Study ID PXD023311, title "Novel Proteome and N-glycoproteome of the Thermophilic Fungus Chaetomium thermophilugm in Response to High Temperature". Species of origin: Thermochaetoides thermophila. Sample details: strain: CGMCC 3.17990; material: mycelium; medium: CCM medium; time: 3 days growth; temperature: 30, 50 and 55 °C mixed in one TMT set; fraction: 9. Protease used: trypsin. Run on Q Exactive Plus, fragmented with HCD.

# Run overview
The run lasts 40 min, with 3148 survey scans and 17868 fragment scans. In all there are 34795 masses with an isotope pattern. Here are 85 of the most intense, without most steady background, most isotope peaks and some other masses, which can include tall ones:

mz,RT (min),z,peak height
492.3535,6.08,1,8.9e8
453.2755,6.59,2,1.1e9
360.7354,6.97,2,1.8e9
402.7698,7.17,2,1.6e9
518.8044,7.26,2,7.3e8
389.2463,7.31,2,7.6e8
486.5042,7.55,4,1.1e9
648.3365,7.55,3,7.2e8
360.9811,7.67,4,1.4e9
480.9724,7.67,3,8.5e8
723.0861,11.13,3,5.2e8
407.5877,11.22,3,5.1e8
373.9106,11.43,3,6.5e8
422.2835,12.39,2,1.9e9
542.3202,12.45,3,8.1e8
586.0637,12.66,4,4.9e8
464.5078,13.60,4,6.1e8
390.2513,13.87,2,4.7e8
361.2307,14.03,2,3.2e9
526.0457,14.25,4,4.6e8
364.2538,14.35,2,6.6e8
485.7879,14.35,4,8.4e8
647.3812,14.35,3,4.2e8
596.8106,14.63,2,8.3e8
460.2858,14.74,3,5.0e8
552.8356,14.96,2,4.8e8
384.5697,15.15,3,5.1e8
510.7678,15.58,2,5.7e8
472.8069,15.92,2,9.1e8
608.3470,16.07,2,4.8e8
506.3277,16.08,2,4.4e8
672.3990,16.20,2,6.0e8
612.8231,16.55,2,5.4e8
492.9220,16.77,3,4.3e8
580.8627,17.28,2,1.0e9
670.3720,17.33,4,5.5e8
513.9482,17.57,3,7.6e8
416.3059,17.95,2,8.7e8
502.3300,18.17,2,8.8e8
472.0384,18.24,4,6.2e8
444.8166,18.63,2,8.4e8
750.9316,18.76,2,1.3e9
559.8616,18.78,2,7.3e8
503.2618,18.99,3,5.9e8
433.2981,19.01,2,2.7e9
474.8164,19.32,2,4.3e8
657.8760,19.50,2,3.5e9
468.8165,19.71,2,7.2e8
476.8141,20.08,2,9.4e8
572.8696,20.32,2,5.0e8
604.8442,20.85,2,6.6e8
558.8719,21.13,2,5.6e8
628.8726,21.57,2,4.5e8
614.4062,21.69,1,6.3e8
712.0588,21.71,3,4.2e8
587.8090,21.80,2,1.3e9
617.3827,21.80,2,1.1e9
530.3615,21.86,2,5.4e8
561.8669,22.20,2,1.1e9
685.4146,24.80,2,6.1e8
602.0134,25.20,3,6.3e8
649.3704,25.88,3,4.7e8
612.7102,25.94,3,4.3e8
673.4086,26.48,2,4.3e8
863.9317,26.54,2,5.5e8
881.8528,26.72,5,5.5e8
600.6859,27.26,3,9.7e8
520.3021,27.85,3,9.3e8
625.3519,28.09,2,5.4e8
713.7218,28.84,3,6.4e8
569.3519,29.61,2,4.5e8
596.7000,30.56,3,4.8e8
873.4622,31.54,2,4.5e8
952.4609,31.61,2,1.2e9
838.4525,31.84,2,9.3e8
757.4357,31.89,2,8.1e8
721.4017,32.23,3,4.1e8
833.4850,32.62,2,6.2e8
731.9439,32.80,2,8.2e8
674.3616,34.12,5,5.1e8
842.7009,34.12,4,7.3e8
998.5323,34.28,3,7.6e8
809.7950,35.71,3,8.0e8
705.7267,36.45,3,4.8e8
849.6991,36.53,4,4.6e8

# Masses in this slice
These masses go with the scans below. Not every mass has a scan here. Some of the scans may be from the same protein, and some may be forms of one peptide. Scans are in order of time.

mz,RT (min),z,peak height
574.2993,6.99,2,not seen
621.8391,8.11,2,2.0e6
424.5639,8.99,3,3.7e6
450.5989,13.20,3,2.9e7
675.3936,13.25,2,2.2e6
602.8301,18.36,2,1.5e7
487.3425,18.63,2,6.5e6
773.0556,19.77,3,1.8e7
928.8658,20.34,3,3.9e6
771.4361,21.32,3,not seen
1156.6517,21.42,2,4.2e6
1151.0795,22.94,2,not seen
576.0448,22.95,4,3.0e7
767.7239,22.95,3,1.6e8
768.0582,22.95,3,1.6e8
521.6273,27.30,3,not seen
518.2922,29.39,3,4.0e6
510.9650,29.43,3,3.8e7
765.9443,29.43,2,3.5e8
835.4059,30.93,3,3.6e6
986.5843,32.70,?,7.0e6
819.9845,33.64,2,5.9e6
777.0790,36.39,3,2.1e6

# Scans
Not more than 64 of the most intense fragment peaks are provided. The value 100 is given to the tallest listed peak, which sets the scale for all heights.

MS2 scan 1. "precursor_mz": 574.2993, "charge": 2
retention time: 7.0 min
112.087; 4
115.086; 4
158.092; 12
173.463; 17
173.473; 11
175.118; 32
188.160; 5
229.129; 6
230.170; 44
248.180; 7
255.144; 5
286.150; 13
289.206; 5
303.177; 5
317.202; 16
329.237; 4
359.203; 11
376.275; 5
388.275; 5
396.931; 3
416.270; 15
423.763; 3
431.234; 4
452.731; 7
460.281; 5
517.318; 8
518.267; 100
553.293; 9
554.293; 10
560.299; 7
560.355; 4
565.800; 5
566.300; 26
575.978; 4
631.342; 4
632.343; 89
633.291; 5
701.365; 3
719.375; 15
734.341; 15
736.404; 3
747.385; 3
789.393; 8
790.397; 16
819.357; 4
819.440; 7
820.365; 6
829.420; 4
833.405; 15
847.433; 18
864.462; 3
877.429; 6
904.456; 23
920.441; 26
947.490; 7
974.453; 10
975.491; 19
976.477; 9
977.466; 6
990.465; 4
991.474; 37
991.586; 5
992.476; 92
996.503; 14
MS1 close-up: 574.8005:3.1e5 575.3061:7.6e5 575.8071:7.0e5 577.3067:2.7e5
Peptide: [TMT6plex]-VSGSNDSPR
Confidence in the match: low
Source protein: SEC7 domain-containing protein (CTHT_0032010, G0S4X5, Chaetomium thermophilum), if the peptide is right
Explained peaks: 230.17 tag ion, 175.12 y1, 416.27 b2, 158.09 y1-NH3, 359.20 y3, 789.39 b6, 388.28 a2, 255.14 y2-NH3, 819.36 y8, 112.09 imm(R-NH3), 329.24 b1

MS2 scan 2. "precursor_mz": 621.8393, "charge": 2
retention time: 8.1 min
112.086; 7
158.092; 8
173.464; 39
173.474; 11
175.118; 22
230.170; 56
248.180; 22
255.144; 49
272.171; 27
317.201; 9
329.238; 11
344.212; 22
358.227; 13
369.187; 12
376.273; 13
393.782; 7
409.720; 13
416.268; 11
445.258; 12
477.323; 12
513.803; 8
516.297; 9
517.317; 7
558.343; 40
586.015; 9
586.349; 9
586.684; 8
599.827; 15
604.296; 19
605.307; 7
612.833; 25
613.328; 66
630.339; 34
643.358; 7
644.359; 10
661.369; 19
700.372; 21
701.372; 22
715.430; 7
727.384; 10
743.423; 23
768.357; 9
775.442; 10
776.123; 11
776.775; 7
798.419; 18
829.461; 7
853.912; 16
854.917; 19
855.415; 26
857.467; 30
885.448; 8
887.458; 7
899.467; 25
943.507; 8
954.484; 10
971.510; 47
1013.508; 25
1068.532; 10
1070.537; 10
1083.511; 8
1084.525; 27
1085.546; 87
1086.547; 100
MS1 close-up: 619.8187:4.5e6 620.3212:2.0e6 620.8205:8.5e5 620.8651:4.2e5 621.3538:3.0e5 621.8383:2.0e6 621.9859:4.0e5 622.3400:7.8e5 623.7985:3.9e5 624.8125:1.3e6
Peptide: [TMT6plex]-NTANLNNPR
Confidence in the match: high
Source protein: SEC7 domain-containing protein (CTHT_0032010, G0S4X5, Chaetomium thermophilum)
Explained peaks: 613.33 precursor-NH3^2, 230.17 tag ion, 255.14 y2-NH3, 971.51 b7, 630.34 b4, 857.47 b6, 272.17 y2, 899.47 y8, 612.83 precursor-H2O^2, 743.42 b5, 344.21 b1, 175.12 y1, 798.42 y7, 369.19 y3-NH3, 445.26 b2, 954.48 b7-NH3, 727.38 y6, 516.30 b3, 158.09 y1-NH3, 943.51 a7, 112.09 imm(R-NH3), 715.43 a5

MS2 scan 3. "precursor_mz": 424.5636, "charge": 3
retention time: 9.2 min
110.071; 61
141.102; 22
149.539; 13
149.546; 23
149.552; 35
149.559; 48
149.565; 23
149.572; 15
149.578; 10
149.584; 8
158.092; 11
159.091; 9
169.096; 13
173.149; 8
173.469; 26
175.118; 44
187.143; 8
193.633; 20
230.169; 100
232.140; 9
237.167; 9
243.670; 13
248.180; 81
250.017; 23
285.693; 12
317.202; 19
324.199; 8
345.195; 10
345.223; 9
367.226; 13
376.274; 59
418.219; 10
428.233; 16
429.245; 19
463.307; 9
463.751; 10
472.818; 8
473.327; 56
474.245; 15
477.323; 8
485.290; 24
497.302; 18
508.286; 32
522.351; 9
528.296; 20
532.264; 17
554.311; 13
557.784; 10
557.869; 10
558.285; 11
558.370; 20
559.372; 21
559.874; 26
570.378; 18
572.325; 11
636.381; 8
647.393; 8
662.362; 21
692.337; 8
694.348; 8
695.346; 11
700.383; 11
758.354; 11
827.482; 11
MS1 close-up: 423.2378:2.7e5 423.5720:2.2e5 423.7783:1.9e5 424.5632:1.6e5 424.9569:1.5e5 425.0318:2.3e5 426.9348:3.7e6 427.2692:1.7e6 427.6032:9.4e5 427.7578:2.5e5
Peptide: [TMT6plex]-RQPENWGR
Confidence in the match: fairly high
Source protein: Pantothenate kinase-like protein (CTHT_0014340, G0S1P5, Chaetomium thermophilum)
Explained peaks: 230.17 tag ion, 175.12 y1, 497.30 b2-NH3, 532.26 y4, 758.35 y6, 158.09 y1-NH3, 418.22 y3, 232.14 y2, 159.09 imm(W)

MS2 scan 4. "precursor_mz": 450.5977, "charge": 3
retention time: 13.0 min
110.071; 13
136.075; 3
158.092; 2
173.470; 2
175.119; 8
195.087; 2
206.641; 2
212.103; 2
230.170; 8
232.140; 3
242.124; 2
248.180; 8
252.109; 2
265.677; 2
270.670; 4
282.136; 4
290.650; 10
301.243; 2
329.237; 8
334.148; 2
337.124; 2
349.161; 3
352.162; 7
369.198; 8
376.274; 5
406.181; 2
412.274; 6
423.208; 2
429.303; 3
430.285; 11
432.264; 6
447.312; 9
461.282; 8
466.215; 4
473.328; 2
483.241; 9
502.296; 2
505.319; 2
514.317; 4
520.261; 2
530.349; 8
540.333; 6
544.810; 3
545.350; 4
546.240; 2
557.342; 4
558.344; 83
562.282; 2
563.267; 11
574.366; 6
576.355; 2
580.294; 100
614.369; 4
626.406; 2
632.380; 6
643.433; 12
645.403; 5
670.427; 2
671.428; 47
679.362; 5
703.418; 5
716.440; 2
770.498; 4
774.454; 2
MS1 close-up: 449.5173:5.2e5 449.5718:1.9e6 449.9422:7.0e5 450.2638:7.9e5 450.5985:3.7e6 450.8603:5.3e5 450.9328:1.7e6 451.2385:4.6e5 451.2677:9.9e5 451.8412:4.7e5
Peptide: [TMT6plex]-VTQLVPNHGR
Confidence in the match: high
Source protein: Putative short-chain protein (CTHT_0010790, G0S0P8, Chaetomium thermophilum)
Explained peaks: 580.29 y5, 558.34 b3, 671.43 b4, 110.07 imm(H), 643.43 a4, 430.29 b2, 563.27 y5-NH3, 290.65 y5^2, 483.24 y4, 530.35 a3, 329.24 b1, 175.12 y1, 230.17 tag ion, 369.20 y3, 412.27 b2-H2O, 540.33 b3-H2O, 679.36 y6, 770.50 b5, 466.22 y4-NH3, 282.14 y5-NH3^2, 232.14 y2, 349.16 internal PNH, 301.24 a1, 212.10 internal PN, 406.18 internal PNHG, 252.11 internal NH, 158.09 y1-NH3, 242.12 y4^2, 195.09 internal HG

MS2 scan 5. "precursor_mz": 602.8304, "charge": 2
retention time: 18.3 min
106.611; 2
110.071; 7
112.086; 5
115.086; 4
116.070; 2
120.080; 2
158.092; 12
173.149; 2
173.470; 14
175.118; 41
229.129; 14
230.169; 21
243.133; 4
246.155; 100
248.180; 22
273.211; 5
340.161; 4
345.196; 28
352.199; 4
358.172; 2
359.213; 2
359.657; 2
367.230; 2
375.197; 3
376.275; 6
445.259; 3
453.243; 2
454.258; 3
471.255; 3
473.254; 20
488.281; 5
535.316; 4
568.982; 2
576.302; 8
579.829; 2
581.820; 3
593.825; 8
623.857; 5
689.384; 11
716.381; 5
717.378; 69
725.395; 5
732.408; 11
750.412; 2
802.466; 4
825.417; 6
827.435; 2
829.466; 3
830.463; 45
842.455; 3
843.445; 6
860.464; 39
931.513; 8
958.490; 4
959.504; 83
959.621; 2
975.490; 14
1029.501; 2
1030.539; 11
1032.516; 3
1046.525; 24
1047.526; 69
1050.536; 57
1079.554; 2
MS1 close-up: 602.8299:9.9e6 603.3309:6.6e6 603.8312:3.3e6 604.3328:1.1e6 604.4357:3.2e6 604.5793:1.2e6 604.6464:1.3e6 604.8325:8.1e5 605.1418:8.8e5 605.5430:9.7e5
Peptide: [TMT6plex]-DQMILEAR
Confidence in the match: high
Source protein: Coupling of ubiquitin conjugation to ER degradation protein 1 (CTHT_0033060, G0S5I3, Chaetomium thermophilum)
Explained peaks: 246.16 y2, 959.50 b6, 717.38 b4, 830.46 b5, 175.12 y1, 860.46 y7, 345.20 b1, 230.17 tag ion, 473.25 b2, 229.13 y2-NH3, 158.09 y1-NH3, 689.38 a4, 732.41 y6, 1030.54 b7, 576.30 a3, 931.51 a6, 593.83 precursor-H2O^2, 843.45 y7-NH3, 488.28 y4, 112.09 imm(R-NH3), 243.13 internal LE, 802.47 a5, 471.26 y4-NH3, 842.46 y7-H2O, 375.20 y3, 445.26 a2, 358.17 y3-NH3

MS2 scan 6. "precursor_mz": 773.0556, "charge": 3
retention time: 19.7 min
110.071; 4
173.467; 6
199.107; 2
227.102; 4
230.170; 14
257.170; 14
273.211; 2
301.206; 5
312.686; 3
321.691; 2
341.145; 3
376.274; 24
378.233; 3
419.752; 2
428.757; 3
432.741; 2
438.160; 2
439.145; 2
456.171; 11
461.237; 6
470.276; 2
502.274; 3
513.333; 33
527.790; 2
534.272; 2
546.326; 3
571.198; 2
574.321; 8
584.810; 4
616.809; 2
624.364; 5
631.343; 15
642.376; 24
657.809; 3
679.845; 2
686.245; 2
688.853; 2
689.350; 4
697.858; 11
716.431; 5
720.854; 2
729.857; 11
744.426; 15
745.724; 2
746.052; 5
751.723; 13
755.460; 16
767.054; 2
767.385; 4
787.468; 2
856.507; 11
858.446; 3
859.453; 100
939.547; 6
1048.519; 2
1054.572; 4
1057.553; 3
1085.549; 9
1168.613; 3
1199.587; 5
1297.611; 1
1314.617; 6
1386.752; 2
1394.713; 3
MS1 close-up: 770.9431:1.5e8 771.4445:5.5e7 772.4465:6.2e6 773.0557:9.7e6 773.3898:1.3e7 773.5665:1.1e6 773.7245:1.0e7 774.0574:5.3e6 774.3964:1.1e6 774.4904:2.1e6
Peptide: [TMT6plex]-AC[Carbamidomethyl]LGLDPENDM[Oxidation]TLEHK[TMT6plex]
Confidence in the match: high
Source protein: inositol-3-phosphate synthase (CTHT_0052500, G0SDP4, Chaetomium thermophilum)
Explained peaks: 859.45 b6, 513.33 y2, 642.38 y3, 376.27 y1, 755.46 y4, 744.43 b5, 631.34 b4, 230.17 tag ion, 257.17 y2^2, 751.72 precursor-CH4SO^3, 697.86 y10-CH4SO^2, 456.17 internal DPEN, 856.51 y5, 729.86 y10^2, 1085.55 b8, 574.32 b3, 461.24 b2, 939.55 y6-CH4SO, 1314.62 b10, 624.36 y3-H2O, 1199.59 b9, 716.43 a5, 301.21 b1, 110.07 imm(H), 227.10 internal PE, 1054.57 y7-CH4SO, 767.39 precursor-NH3^3, 584.81 y8-CH4SO^2, 341.15 internal PEN, 546.33 a3, 378.23 y4^2, 502.27 y6^2, 312.69 y3-H2O^2, 1057.55 a8, 1394.71 y10-CH4SO, 428.76 y5^2, 1168.61 y8-CH4SO, 616.81 y8^2, 199.11 internal PE-CO, 419.75 y5-H2O^2, 767.05 precursor-H2O^3, 321.69 y3^2, 720.85 y10-H2O^2, 470.28 y6-CH4SO^2, 273.21 a1

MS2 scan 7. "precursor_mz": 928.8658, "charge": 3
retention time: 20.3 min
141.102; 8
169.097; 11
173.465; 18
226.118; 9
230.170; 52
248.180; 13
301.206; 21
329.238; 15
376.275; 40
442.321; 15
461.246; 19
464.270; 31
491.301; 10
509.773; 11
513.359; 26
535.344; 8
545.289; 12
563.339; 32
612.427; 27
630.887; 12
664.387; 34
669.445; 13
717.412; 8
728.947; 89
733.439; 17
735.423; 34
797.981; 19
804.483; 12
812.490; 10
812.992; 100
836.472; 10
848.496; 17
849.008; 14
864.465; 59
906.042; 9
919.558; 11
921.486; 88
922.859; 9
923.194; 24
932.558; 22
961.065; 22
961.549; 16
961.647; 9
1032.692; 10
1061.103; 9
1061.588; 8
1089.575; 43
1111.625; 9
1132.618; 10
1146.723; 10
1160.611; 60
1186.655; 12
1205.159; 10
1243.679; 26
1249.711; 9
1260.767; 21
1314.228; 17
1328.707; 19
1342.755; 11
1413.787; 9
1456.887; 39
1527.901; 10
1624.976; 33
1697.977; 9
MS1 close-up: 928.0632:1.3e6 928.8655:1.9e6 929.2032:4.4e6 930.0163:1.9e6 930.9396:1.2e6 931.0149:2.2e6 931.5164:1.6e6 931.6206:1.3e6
Peptide: [TMT6plex]-AYVTAEGPAAPAPVNNALK[TMT6plex]DK[TMT6plex]
Confidence in the match: high
Source protein: Putative short-chain protein (CTHT_0010790, G0S0P8, Chaetomium thermophilum)
Explained peaks: 812.99 y11^2, 728.95 y9^2, 921.49 b7, 1160.61 b10, 864.47 b6, 230.17 tag ion, 1089.58 b9, 376.28 y1, 1456.89 y9, 735.42 b5, 664.39 b4, 1624.98 y11, 563.34 b3, 464.27 b2, 923.19 precursor-NH3^3, 961.07 y15^2, 932.56 y14^2, 1260.77 y7, 301.21 b1, 1328.71 b12, 804.48 y11-NH3^2, 630.89 y7^2, 169.10 internal PA, 836.47 a6, 491.30 y2, 1146.72 y6, 1205.16 b20^2, 1132.62 a10, 922.86 precursor-H2O^3, 1061.10 y17^2, 1111.63 y18^2, 961.65 y4, 226.12 internal GPA, 1061.59 a9, 141.10 internal PA-CO, 535.34 a3, 717.41 b5-H2O

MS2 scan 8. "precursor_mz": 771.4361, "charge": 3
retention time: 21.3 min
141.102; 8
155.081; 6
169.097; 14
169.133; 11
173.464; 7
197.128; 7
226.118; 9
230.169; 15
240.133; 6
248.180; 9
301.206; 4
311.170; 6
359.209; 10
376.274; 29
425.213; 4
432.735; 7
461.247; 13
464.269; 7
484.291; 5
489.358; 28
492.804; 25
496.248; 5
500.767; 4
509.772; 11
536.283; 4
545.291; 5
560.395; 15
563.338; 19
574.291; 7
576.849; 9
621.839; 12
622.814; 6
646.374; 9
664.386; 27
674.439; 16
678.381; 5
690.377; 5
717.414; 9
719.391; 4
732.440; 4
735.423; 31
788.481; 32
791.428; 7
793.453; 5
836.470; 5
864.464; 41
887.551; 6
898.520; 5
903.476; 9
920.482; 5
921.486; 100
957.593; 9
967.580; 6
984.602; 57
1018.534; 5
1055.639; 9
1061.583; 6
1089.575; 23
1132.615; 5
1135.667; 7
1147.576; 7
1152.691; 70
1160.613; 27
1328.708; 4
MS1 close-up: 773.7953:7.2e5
Against scan 7, the neutral mass is about 472.29 Da lighter. Shared peaks include that scan's b4, b5, b6, b7, b9, b10, b12 and y1. Moved by the same mass, divided by the ion's charge: that scan's y4 to 489.36 (y2 here), y6 to 674.44 (y4 here), y7 to 788.48 (y5 here), y9 to 984.60 (y7 here), y9^2 to 492.80 (y7^2 here).
Peptide: [TMT6plex]-AYVTAEGPAAPAPVNNALK[TMT6plex]
Confidence in the match: high
Source protein: Putative short-chain protein (CTHT_0010790, G0S0P8, Chaetomium thermophilum)
Explained peaks: 921.49 b7, 1152.69 y9, 984.60 y7, 864.46 b6, 788.48 y5, 735.42 b5, 376.27 y1, 489.36 y2, 1160.61 b10, 664.39 b4, 492.80 y7^2, 1089.58 b9, 563.34 b3, 674.44 y4, 560.40 y3, 230.17 tag ion, 169.10 internal PA, 169.13 internal PV-CO, 576.85 y9^2, 226.12 internal GPA, 903.48 b7-H2O, 717.41 b5-H2O, 1055.64 y8, 646.37 b4-H2O, 141.10 internal PA-CO, 464.27 b2, 197.13 internal PV, 1135.67 y9-NH3, 155.08 internal GP, 240.13 internal PAA, 1061.58 a9, 311.17 internal PVN, 887.55 y6, 967.58 y7-NH3, 484.29 y7-NH3^2, 836.47 a6, 1018.53 b8, 496.25 internal PVNNA, 1132.62 a10, 1328.71 b12, 301.21 b1, 425.21 internal PVNN

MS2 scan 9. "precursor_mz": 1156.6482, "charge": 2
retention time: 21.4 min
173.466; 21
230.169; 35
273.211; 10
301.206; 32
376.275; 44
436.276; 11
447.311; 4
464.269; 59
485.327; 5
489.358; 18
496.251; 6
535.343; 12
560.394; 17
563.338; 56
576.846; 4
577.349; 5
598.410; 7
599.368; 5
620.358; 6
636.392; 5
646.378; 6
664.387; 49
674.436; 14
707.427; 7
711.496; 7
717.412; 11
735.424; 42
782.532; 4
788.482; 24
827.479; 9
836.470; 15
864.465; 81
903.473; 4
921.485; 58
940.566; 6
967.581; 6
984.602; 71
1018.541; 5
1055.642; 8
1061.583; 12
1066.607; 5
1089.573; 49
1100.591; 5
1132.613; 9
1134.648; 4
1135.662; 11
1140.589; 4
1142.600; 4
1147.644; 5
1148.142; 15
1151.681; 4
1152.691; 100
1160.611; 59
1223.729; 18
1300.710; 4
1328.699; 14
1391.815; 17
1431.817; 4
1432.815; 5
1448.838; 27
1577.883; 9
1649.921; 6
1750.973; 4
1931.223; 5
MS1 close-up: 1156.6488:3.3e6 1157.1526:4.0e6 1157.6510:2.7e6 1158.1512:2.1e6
The same neutral mass as scan 8, in a different charge state and at about the same time. Recurring here: scan 8's y2, y3, y4, y5, y7, y8, y9 and y9^2.
Peptide: [TMT6plex]-AYVTAEGPAAPAPVNNALK[TMT6plex]
Confidence in the match: high
Source protein: Putative short-chain protein (CTHT_0010790, G0S0P8, Chaetomium thermophilum)
Explained peaks: 1152.69 y9, 864.47 b6, 984.60 y7, 464.27 b2, 1160.61 b10, 921.49 b7, 563.34 b3, 664.39 b4, 1089.57 b9, 376.28 y1, 735.42 b5, 230.17 tag ion, 301.21 b1, 1448.84 y13, 788.48 y5, 1223.73 y10, 489.36 y2, 560.39 y3, 1391.82 y12, 1148.14 precursor-NH3^2, 836.47 a6, 1328.70 b12, 674.44 y4, 535.34 a3, 1061.58 a9, 436.28 a2, 1135.66 y9-NH3, 717.41 b5-H2O, 273.21 a1, 1577.88 y14, 1132.61 a10, 1055.64 y8, 707.43 a5, 496.25 internal PVNNA, 967.58 y7-NH3, 646.38 b4-H2O, 577.35 y9^2 isotope, 1147.64 precursor-H2O^2, 1018.54 b8, 1432.82 y13-NH3 isotope, 636.39 a4, 576.85 y9^2, 1300.71 a12, 903.47 b7-H2O, 1431.82 y13-NH3, 1142.60 b10-H2O

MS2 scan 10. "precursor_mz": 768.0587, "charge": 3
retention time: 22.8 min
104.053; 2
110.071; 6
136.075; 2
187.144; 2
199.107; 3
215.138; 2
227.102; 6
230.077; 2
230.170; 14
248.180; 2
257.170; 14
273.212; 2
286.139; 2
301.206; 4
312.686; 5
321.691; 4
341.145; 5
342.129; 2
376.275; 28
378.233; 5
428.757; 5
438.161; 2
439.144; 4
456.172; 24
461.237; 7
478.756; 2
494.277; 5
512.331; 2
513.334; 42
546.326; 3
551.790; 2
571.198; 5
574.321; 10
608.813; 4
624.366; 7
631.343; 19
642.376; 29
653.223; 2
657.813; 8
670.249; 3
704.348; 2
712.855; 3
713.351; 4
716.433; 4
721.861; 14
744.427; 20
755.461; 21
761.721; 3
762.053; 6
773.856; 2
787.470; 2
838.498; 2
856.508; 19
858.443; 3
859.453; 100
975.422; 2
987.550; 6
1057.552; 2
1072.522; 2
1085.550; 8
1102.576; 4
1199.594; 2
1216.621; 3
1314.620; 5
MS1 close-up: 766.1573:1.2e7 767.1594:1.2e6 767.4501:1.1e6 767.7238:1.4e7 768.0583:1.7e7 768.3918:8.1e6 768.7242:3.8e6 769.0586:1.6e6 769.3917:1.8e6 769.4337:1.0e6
Peptide: [TMT6plex]-AC[Carbamidomethyl]LGLDPENDMTLEHK[TMT6plex] via the M+1 peak
Confidence in the match: high
Source protein: inositol-3-phosphate synthase (CTHT_0052500, G0SDP4, Chaetomium thermophilum)
Explained peaks: 859.45 b6, 513.33 y2, 642.38 y3, 376.28 y1, 456.17 internal DPEN, 755.46 y4, 744.43 b5, 856.51 y5, 631.34 b4, 257.17 y2^2, 721.86 y10^2, 230.17 tag ion, 574.32 b3, 1085.55 b8, 461.24 b2, 624.37 y3-H2O, 762.05 precursor-NH3^3, 227.10 internal PE, 987.55 y6, 110.07 imm(H), 312.69 y3-H2O^2, 428.76 y5^2, 494.28 y6^2, 341.15 internal PEN, 1314.62 b10, 378.23 y4^2, 716.43 a5, 301.21 b1, 608.81 y8^2, 1102.58 y7, 321.69 y3^2, 713.35 y10-NH3^2, 761.72 precursor-H2O^3, 546.33 a3, 199.11 internal PE-CO, 1216.62 y8, 712.86 y10-H2O^2, 1199.59 b9, 230.08 internal ND, 104.05 imm(M), 551.79 y7^2, 838.50 y5-H2O, 187.14 internal TL-CO, 342.13 internal DPE, 1057.55 a8, 215.14 internal TL, 286.14 internal GLD, 273.21 a1

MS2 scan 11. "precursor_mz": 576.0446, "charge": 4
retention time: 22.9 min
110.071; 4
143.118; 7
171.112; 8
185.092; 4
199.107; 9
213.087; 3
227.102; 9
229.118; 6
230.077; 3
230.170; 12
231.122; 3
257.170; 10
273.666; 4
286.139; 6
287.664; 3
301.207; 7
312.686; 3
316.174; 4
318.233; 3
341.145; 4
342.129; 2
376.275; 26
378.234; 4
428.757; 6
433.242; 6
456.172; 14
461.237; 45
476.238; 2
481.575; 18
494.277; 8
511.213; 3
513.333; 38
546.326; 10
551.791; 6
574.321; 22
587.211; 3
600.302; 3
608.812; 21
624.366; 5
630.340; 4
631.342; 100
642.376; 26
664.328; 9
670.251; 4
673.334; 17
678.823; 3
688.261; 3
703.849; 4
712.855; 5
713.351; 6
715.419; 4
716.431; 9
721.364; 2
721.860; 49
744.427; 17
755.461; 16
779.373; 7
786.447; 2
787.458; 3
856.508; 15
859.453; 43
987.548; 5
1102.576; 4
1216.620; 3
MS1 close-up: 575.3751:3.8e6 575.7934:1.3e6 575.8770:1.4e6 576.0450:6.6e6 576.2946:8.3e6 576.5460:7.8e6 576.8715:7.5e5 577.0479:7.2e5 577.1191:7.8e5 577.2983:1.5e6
Relative to scan 6, the neutral mass is about 16.00 Da lighter. Recurring here: that scan's y1, y2, y2^2, y3, y4, y4^2, y5 and y5^2. Shifted by that mass, divided by the ion's charge: that scan's y6^2 to 494.28, y8^2 to 608.81, y10^2 to 721.86.
Peptide: [TMT6plex]-AC[Carbamidomethyl]LGLDPENDMTLEHK[TMT6plex]
Confidence in the match: high
Source protein: inositol-3-phosphate synthase (CTHT_0052500, G0SDP4, Chaetomium thermophilum)
Explained peaks: 631.34 b4, 721.86 y10^2, 461.24 b2, 859.45 b6, 513.33 y2, 376.28 y1, 642.38 y3, 574.32 b3, 608.81 y8^2, 481.58 y10^3, 744.43 b5, 673.33 y9^2, 755.46 y4, 856.51 y5, 456.17 internal DPEN, 230.17 tag ion, 257.17 y2^2, 546.33 a3, 199.11 internal PE-CO, 664.33 y9-H2O^2, 227.10 internal PE, 716.43 a5, 494.28 y6^2, 171.11 internal LG, 779.37 y11^2, 143.12 internal LG-CO, 301.21 b1, 713.35 y10-NH3^2, 551.79 y7^2, 229.12 internal LD, 286.14 internal GLD, 433.24 a2, 428.76 y5^2, 987.55 y6, 624.37 y3-H2O, 712.86 y10-H2O^2, 185.09 internal DP-CO, 341.15 internal PEN, 378.23 y4^2, 110.07 imm(H), 1102.58 y7, 600.30 y8-NH3^2, 230.08 internal ND, 587.21 internal PENDM, 688.26 internal PENDMT, 213.09 internal DP, 312.69 y3-H2O^2, 1216.62 y8, 342.13 internal DPE

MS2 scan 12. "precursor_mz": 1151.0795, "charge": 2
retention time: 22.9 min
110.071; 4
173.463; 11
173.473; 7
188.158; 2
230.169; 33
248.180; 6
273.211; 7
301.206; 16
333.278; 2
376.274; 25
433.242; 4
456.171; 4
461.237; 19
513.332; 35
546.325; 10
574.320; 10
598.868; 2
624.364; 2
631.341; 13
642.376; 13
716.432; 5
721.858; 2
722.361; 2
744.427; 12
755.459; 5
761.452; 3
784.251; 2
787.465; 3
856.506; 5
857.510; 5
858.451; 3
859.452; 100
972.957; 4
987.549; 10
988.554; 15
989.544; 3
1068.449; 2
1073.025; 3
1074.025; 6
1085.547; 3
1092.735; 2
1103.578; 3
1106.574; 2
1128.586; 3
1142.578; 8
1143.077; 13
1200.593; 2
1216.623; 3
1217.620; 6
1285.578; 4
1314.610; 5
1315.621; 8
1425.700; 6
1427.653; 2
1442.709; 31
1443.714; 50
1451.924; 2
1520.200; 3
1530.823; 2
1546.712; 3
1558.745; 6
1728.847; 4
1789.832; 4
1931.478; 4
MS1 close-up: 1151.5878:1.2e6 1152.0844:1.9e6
Same neutral mass as scan 11, in a different charge state and at about the same time. Recurring here: scan 11's y1, y2, y3, y4, y5, y6, y8 and y10^2.
Peptide: [TMT6plex]-AC[Carbamidomethyl]LGLDPENDMTLEHK[TMT6plex]
Confidence in the match: high
Source protein: inositol-3-phosphate synthase (CTHT_0052500, G0SDP4, Chaetomium thermophilum)
Explained peaks: 859.45 b6, 1443.71 y10 isotope, 513.33 y2, 230.17 tag ion, 1442.71 y10, 376.27 y1, 461.24 b2, 301.21 b1, 642.38 y3, 631.34 b4, 744.43 b5, 987.55 y6, 574.32 b3, 546.33 a3, 273.21 a1, 857.51 y5 isotope, 856.51 y5, 1314.61 b10, 716.43 a5, 755.46 y4, 110.07 imm(H), 456.17 internal DPEN, 433.24 a2, 1216.62 y8, 1546.71 b12, 1085.55 b8, 624.36 y3-H2O, 1427.65 b11-H2O, 722.36 y10^2 isotope, 721.86 y10^2

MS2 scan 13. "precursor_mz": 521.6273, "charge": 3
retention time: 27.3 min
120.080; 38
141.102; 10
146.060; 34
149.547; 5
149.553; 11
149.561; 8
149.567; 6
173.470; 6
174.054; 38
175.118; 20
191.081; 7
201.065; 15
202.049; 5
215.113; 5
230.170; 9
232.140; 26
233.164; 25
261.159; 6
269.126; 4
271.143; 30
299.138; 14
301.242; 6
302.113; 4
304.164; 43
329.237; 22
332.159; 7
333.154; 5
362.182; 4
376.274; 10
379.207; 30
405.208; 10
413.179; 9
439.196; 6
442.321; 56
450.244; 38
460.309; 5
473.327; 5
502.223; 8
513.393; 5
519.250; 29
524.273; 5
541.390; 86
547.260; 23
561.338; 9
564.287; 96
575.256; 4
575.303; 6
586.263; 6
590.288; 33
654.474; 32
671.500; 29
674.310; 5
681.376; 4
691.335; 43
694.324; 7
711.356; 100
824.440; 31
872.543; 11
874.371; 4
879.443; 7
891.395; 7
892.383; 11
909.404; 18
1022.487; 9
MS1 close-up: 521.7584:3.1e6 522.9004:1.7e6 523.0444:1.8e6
Peptide: [TMT6plex]-VIVLW[Dioxidation]TANTER
Confidence in the match: fairly high
Source protein: inositol-3-phosphate synthase (CTHT_0052500, G0SDP4, Chaetomium thermophilum)
Explained peaks: 541.39 b3, 442.32 b2, 691.34 y6, 304.16 y2, 590.29 y5, 654.47 b4, 519.25 y4, 329.24 b1, 175.12 y1, 909.40 y7, 872.54 b5, 892.38 y7-NH3, 405.21 y3, 230.17 tag ion, 1022.49 y8, 502.22 y4-NH3, 891.40 y7-H2O, 301.24 a1, 513.39 a3, 674.31 y6-NH3

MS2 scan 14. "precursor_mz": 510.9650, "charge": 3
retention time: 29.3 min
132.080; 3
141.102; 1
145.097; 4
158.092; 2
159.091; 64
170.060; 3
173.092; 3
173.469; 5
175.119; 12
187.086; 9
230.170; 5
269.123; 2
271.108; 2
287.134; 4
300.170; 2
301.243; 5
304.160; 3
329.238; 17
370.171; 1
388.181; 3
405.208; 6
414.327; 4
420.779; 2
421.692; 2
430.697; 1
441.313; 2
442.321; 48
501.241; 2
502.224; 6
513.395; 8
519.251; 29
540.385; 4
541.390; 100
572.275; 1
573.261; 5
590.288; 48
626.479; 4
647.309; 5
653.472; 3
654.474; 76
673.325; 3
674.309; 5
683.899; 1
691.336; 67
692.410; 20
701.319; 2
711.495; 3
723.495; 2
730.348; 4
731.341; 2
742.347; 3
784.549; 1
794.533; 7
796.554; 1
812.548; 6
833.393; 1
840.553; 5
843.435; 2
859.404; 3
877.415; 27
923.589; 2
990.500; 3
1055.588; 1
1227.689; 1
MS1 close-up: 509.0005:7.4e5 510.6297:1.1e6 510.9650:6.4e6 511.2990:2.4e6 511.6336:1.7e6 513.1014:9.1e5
Against scan 13, the neutral mass is about 31.99 Da lighter. Shared peaks include scan 13's b3, b4, y1, y2, y3, y4, y5 and y6. Moved by the same mass: scan 13's b5 to 840.55, y7 to 877.42, y8 to 990.50.
Peptide: [TMT6plex]-VIVLWTANTER
Confidence in the match: high
Source protein: inositol-3-phosphate synthase (CTHT_0052500, G0SDP4, Chaetomium thermophilum)
Explained peaks: 541.39 b3, 654.47 b4, 691.34 y6, 159.09 imm(W), 442.32 b2, 590.29 y5, 519.25 y4, 877.42 y7, 329.24 b1, 175.12 y1, 513.40 a3, 502.22 y4-NH3, 405.21 y3, 301.24 a1, 674.31 y6-NH3, 230.17 tag ion, 840.55 b5, 573.26 y5-NH3, 626.48 a4, 145.10 internal TA-CO, 287.13 y2-NH3, 414.33 a2, 673.33 y6-H2O, 859.40 y7-H2O, 388.18 y3-NH3, 173.09 internal TA, 990.50 y8, 304.16 y2, 300.17 internal LW, 158.09 y1-NH3, 923.59 b6-H2O, 501.24 y4-H2O, 430.70 y7-NH3^2, 572.28 y5-H2O

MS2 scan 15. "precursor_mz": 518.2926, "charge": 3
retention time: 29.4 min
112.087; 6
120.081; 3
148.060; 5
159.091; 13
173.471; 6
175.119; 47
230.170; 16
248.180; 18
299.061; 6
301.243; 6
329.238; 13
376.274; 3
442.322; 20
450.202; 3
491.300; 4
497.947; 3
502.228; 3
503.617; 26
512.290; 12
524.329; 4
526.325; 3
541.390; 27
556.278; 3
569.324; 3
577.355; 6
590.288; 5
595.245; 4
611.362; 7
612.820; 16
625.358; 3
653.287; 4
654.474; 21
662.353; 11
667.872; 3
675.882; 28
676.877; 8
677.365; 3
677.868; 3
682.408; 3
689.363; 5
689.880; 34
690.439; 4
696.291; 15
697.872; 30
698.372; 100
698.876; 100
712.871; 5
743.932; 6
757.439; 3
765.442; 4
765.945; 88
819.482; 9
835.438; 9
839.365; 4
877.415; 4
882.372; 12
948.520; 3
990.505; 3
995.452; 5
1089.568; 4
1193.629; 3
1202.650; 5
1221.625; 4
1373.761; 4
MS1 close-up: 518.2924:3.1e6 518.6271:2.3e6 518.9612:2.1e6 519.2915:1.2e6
Relative to scan 14, this peptide measures about 21.98 Da heavier. Shared peaks include that scan's b1, b2, b3, b4 and y1.
Peptide: [TMT6plex]-VIVLWTANTER with a sodium ion in place of a proton (+21.982 Da) (unlocalised)
Confidence in the match: fairly high
Source protein: inositol-3-phosphate synthase (CTHT_0052500, G0SDP4, Chaetomium thermophilum)
Explained peaks: 175.12 y1, 541.39 b3, 654.47 b4, 442.32 b2, 612.82 y10^2, 230.17 tag ion, 696.29 y6-NH3, 159.09 imm(W), 329.24 b1, 882.37 y7-NH3, 512.29 precursor-H2O^3, 112.09 imm(R-NH3), 301.24 a1, 995.45 y8-NH3, 595.25 y5-NH3, 556.28 y9^2, 450.20 y7^2

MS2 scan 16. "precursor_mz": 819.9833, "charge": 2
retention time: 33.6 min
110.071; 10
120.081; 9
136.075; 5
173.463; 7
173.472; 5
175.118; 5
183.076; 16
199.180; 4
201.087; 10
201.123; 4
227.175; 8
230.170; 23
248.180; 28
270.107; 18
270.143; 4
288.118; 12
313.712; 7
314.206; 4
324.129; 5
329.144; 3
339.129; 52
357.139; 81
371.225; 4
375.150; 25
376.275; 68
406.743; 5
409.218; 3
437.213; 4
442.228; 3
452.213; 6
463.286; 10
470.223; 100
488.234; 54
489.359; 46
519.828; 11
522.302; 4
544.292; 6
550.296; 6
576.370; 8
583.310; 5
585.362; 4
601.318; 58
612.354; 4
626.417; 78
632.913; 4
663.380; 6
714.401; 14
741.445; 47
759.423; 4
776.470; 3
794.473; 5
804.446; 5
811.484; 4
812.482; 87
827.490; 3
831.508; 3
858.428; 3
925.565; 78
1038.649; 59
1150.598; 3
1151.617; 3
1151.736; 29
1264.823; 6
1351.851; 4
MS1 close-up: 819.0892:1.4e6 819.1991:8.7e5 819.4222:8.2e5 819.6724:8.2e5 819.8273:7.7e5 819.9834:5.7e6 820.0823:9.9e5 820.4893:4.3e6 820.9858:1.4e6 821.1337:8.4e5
Peptide: [Acetyl]-SASSLLLLADHIK[TMT6plex]
Confidence in the match: high
Source protein: t-SNARE coiled-coil homology domain-containing protein (CTHT_0004340, G0RZV4, Chaetomium thermophilum)
Explained peaks: 470.22 b5-H2O, 812.48 y5, 357.14 b4-H2O, 626.42 y3, 925.57 y6, 376.28 y1, 1038.65 y7, 601.32 b6, 488.23 b5, 741.45 y4, 489.36 y2, 1151.74 y8, 375.15 b4, 230.17 tag ion, 270.11 b3-H2O, 183.08 b2-H2O, 714.40 b7, 288.12 b3, 519.83 y7^2, 110.07 imm(H), 463.29 y6^2, 201.09 b2, 576.37 y8^2, 227.18 internal LL, 1264.82 y9, 794.47 y5-H2O, 583.31 b6-H2O, 324.13 internal ADH, 437.21 internal LADH, 201.12 internal SL, 1351.85 y10, 632.91 y9^2, 199.18 internal LL-CO, 314.21 internal SLL, 827.49 b8, 1150.60 b11

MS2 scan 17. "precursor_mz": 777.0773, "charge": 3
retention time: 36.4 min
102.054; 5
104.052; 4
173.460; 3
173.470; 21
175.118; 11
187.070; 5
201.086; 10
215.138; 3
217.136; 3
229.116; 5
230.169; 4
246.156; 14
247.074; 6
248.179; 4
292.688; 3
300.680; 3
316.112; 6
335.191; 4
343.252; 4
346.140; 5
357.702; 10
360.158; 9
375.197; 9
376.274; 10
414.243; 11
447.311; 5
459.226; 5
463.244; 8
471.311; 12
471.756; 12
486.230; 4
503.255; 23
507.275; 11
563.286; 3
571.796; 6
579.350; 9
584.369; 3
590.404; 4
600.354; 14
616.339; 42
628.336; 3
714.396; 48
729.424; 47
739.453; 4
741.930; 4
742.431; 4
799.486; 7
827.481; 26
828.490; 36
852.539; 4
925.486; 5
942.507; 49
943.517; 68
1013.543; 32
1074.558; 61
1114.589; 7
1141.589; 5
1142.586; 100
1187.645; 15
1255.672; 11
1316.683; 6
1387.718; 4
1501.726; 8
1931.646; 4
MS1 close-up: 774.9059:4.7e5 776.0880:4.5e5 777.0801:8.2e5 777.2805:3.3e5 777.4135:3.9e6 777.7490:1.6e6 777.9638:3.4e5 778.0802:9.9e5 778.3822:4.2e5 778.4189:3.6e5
Peptide: [TMT6plex]-LQENIDAEIMDVLIQEAR
Confidence in the match: high
Source protein: Adenylate kinase isoenzyme 6 homolog (CTHT_0028060, G0S7G5, Chaetomium thermophilum)
Explained peaks: 1142.59 b8, 943.52 y8, 1074.56 y9, 942.51 b6, 714.40 b4, 729.42 y6, 616.34 y5, 828.49 y7, 1013.54 b7, 827.48 b5, 503.26 y4, 1187.65 y10, 600.35 b3, 246.16 y2, 471.31 b2, 175.12 y1, 1255.67 b9, 201.09 internal AE, 375.20 y3, 360.16 internal IMD, 1501.73 b11, 799.49 a5, 1114.59 a8, 247.07 internal MD, 316.11 internal DAE, 1316.68 y11, 187.07 internal DA, 102.05 imm(E), 925.49 b6-NH3, 229.12 internal ID, 459.23 internal IMDV, 346.14 internal MDV, 343.25 b1, 104.05 imm(M), 230.17 tag ion, 486.23 y4-NH3, 1387.72 y12

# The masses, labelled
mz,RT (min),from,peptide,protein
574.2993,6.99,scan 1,[TMT6plex]-VSGSNDSPR (only a guess),"SEC7 domain-containing protein (G0S4X5), if the peptide is right"
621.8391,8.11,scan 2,[TMT6plex]-NTANLNNPR,SEC7 domain-containing protein (G0S4X5)
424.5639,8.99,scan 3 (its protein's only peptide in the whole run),[TMT6plex]-RQPENWGR,Pantothenate kinase-like protein (G0S1P5) (rests on one peptide)
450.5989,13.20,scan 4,[TMT6plex]-VTQLVPNHGR,Putative short-chain protein (G0S0P8)
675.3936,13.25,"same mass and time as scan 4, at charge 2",[TMT6plex]-VTQLVPNHGR,Putative short-chain protein (G0S0P8)
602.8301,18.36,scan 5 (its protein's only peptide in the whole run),[TMT6plex]-DQMILEAR,Coupling of ubiquitin conjugation to ER degradation protein 1 (G0S5I3) (rests on one peptide)
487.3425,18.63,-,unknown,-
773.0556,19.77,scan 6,[TMT6plex]-AC[Carbamidomethyl]LGLDPENDM[Oxidation]TLEHK[TMT6plex],inositol-3-phosphate synthase (G0SDP4)
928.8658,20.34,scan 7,[TMT6plex]-AYVTAEGPAAPAPVNNALK[TMT6plex]DK[TMT6plex],Putative short-chain protein (G0S0P8)
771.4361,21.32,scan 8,[TMT6plex]-AYVTAEGPAAPAPVNNALK[TMT6plex],Putative short-chain protein (G0S0P8)
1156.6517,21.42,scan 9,[TMT6plex]-AYVTAEGPAAPAPVNNALK[TMT6plex],Putative short-chain protein (G0S0P8)
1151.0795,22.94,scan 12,[TMT6plex]-AC[Carbamidomethyl]LGLDPENDMTLEHK[TMT6plex],inositol-3-phosphate synthase (G0SDP4)
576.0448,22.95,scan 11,[TMT6plex]-AC[Carbamidomethyl]LGLDPENDMTLEHK[TMT6plex],inositol-3-phosphate synthase (G0SDP4)
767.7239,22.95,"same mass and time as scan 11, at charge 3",[TMT6plex]-AC[Carbamidomethyl]LGLDPENDMTLEHK[TMT6plex],inositol-3-phosphate synthase (G0SDP4)
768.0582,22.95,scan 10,[TMT6plex]-AC[Carbamidomethyl]LGLDPENDMTLEHK[TMT6plex] via the M+1 peak,inositol-3-phosphate synthase (G0SDP4)
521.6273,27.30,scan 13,[TMT6plex]-VIVLW[Dioxidation]TANTER,inositol-3-phosphate synthase (G0SDP4)
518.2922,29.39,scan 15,[TMT6plex]-VIVLWTANTER with a sodium ion in place of a proton (+21.982 Da); the site is not settled,inositol-3-phosphate synthase (G0SDP4)
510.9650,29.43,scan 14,[TMT6plex]-VIVLWTANTER,inositol-3-phosphate synthase (G0SDP4)
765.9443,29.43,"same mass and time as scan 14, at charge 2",[TMT6plex]-VIVLWTANTER,inositol-3-phosphate synthase (G0SDP4)
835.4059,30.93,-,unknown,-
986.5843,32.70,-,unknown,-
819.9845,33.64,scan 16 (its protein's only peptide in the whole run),[Acetyl]-SASSLLLLADHIK[TMT6plex],t-SNARE coiled-coil homology domain-containing protein (G0RZV4) (rests on one peptide)
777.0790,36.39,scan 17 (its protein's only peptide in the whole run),[TMT6plex]-LQENIDAEIMDVLIQEAR,Adenylate kinase isoenzyme 6 homolog (G0S7G5) (rests on one peptide)

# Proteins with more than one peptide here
- Scans 4, 7, 8 and 9: 3 peptides of Putative short-chain protein (CTHT_0010790, G0S0P8, Chaetomium thermophilum). These scans cover residues 54-63 and 262-282 of its 285 residues.
- Scans 6, 10, 11, 12, 13, 14 and 15: 2 peptides of inositol-3-phosphate synthase (CTHT_0052500, G0SDP4, Chaetomium thermophilum). These scans cover residues 261-271 and 535-550 of its 552 residues.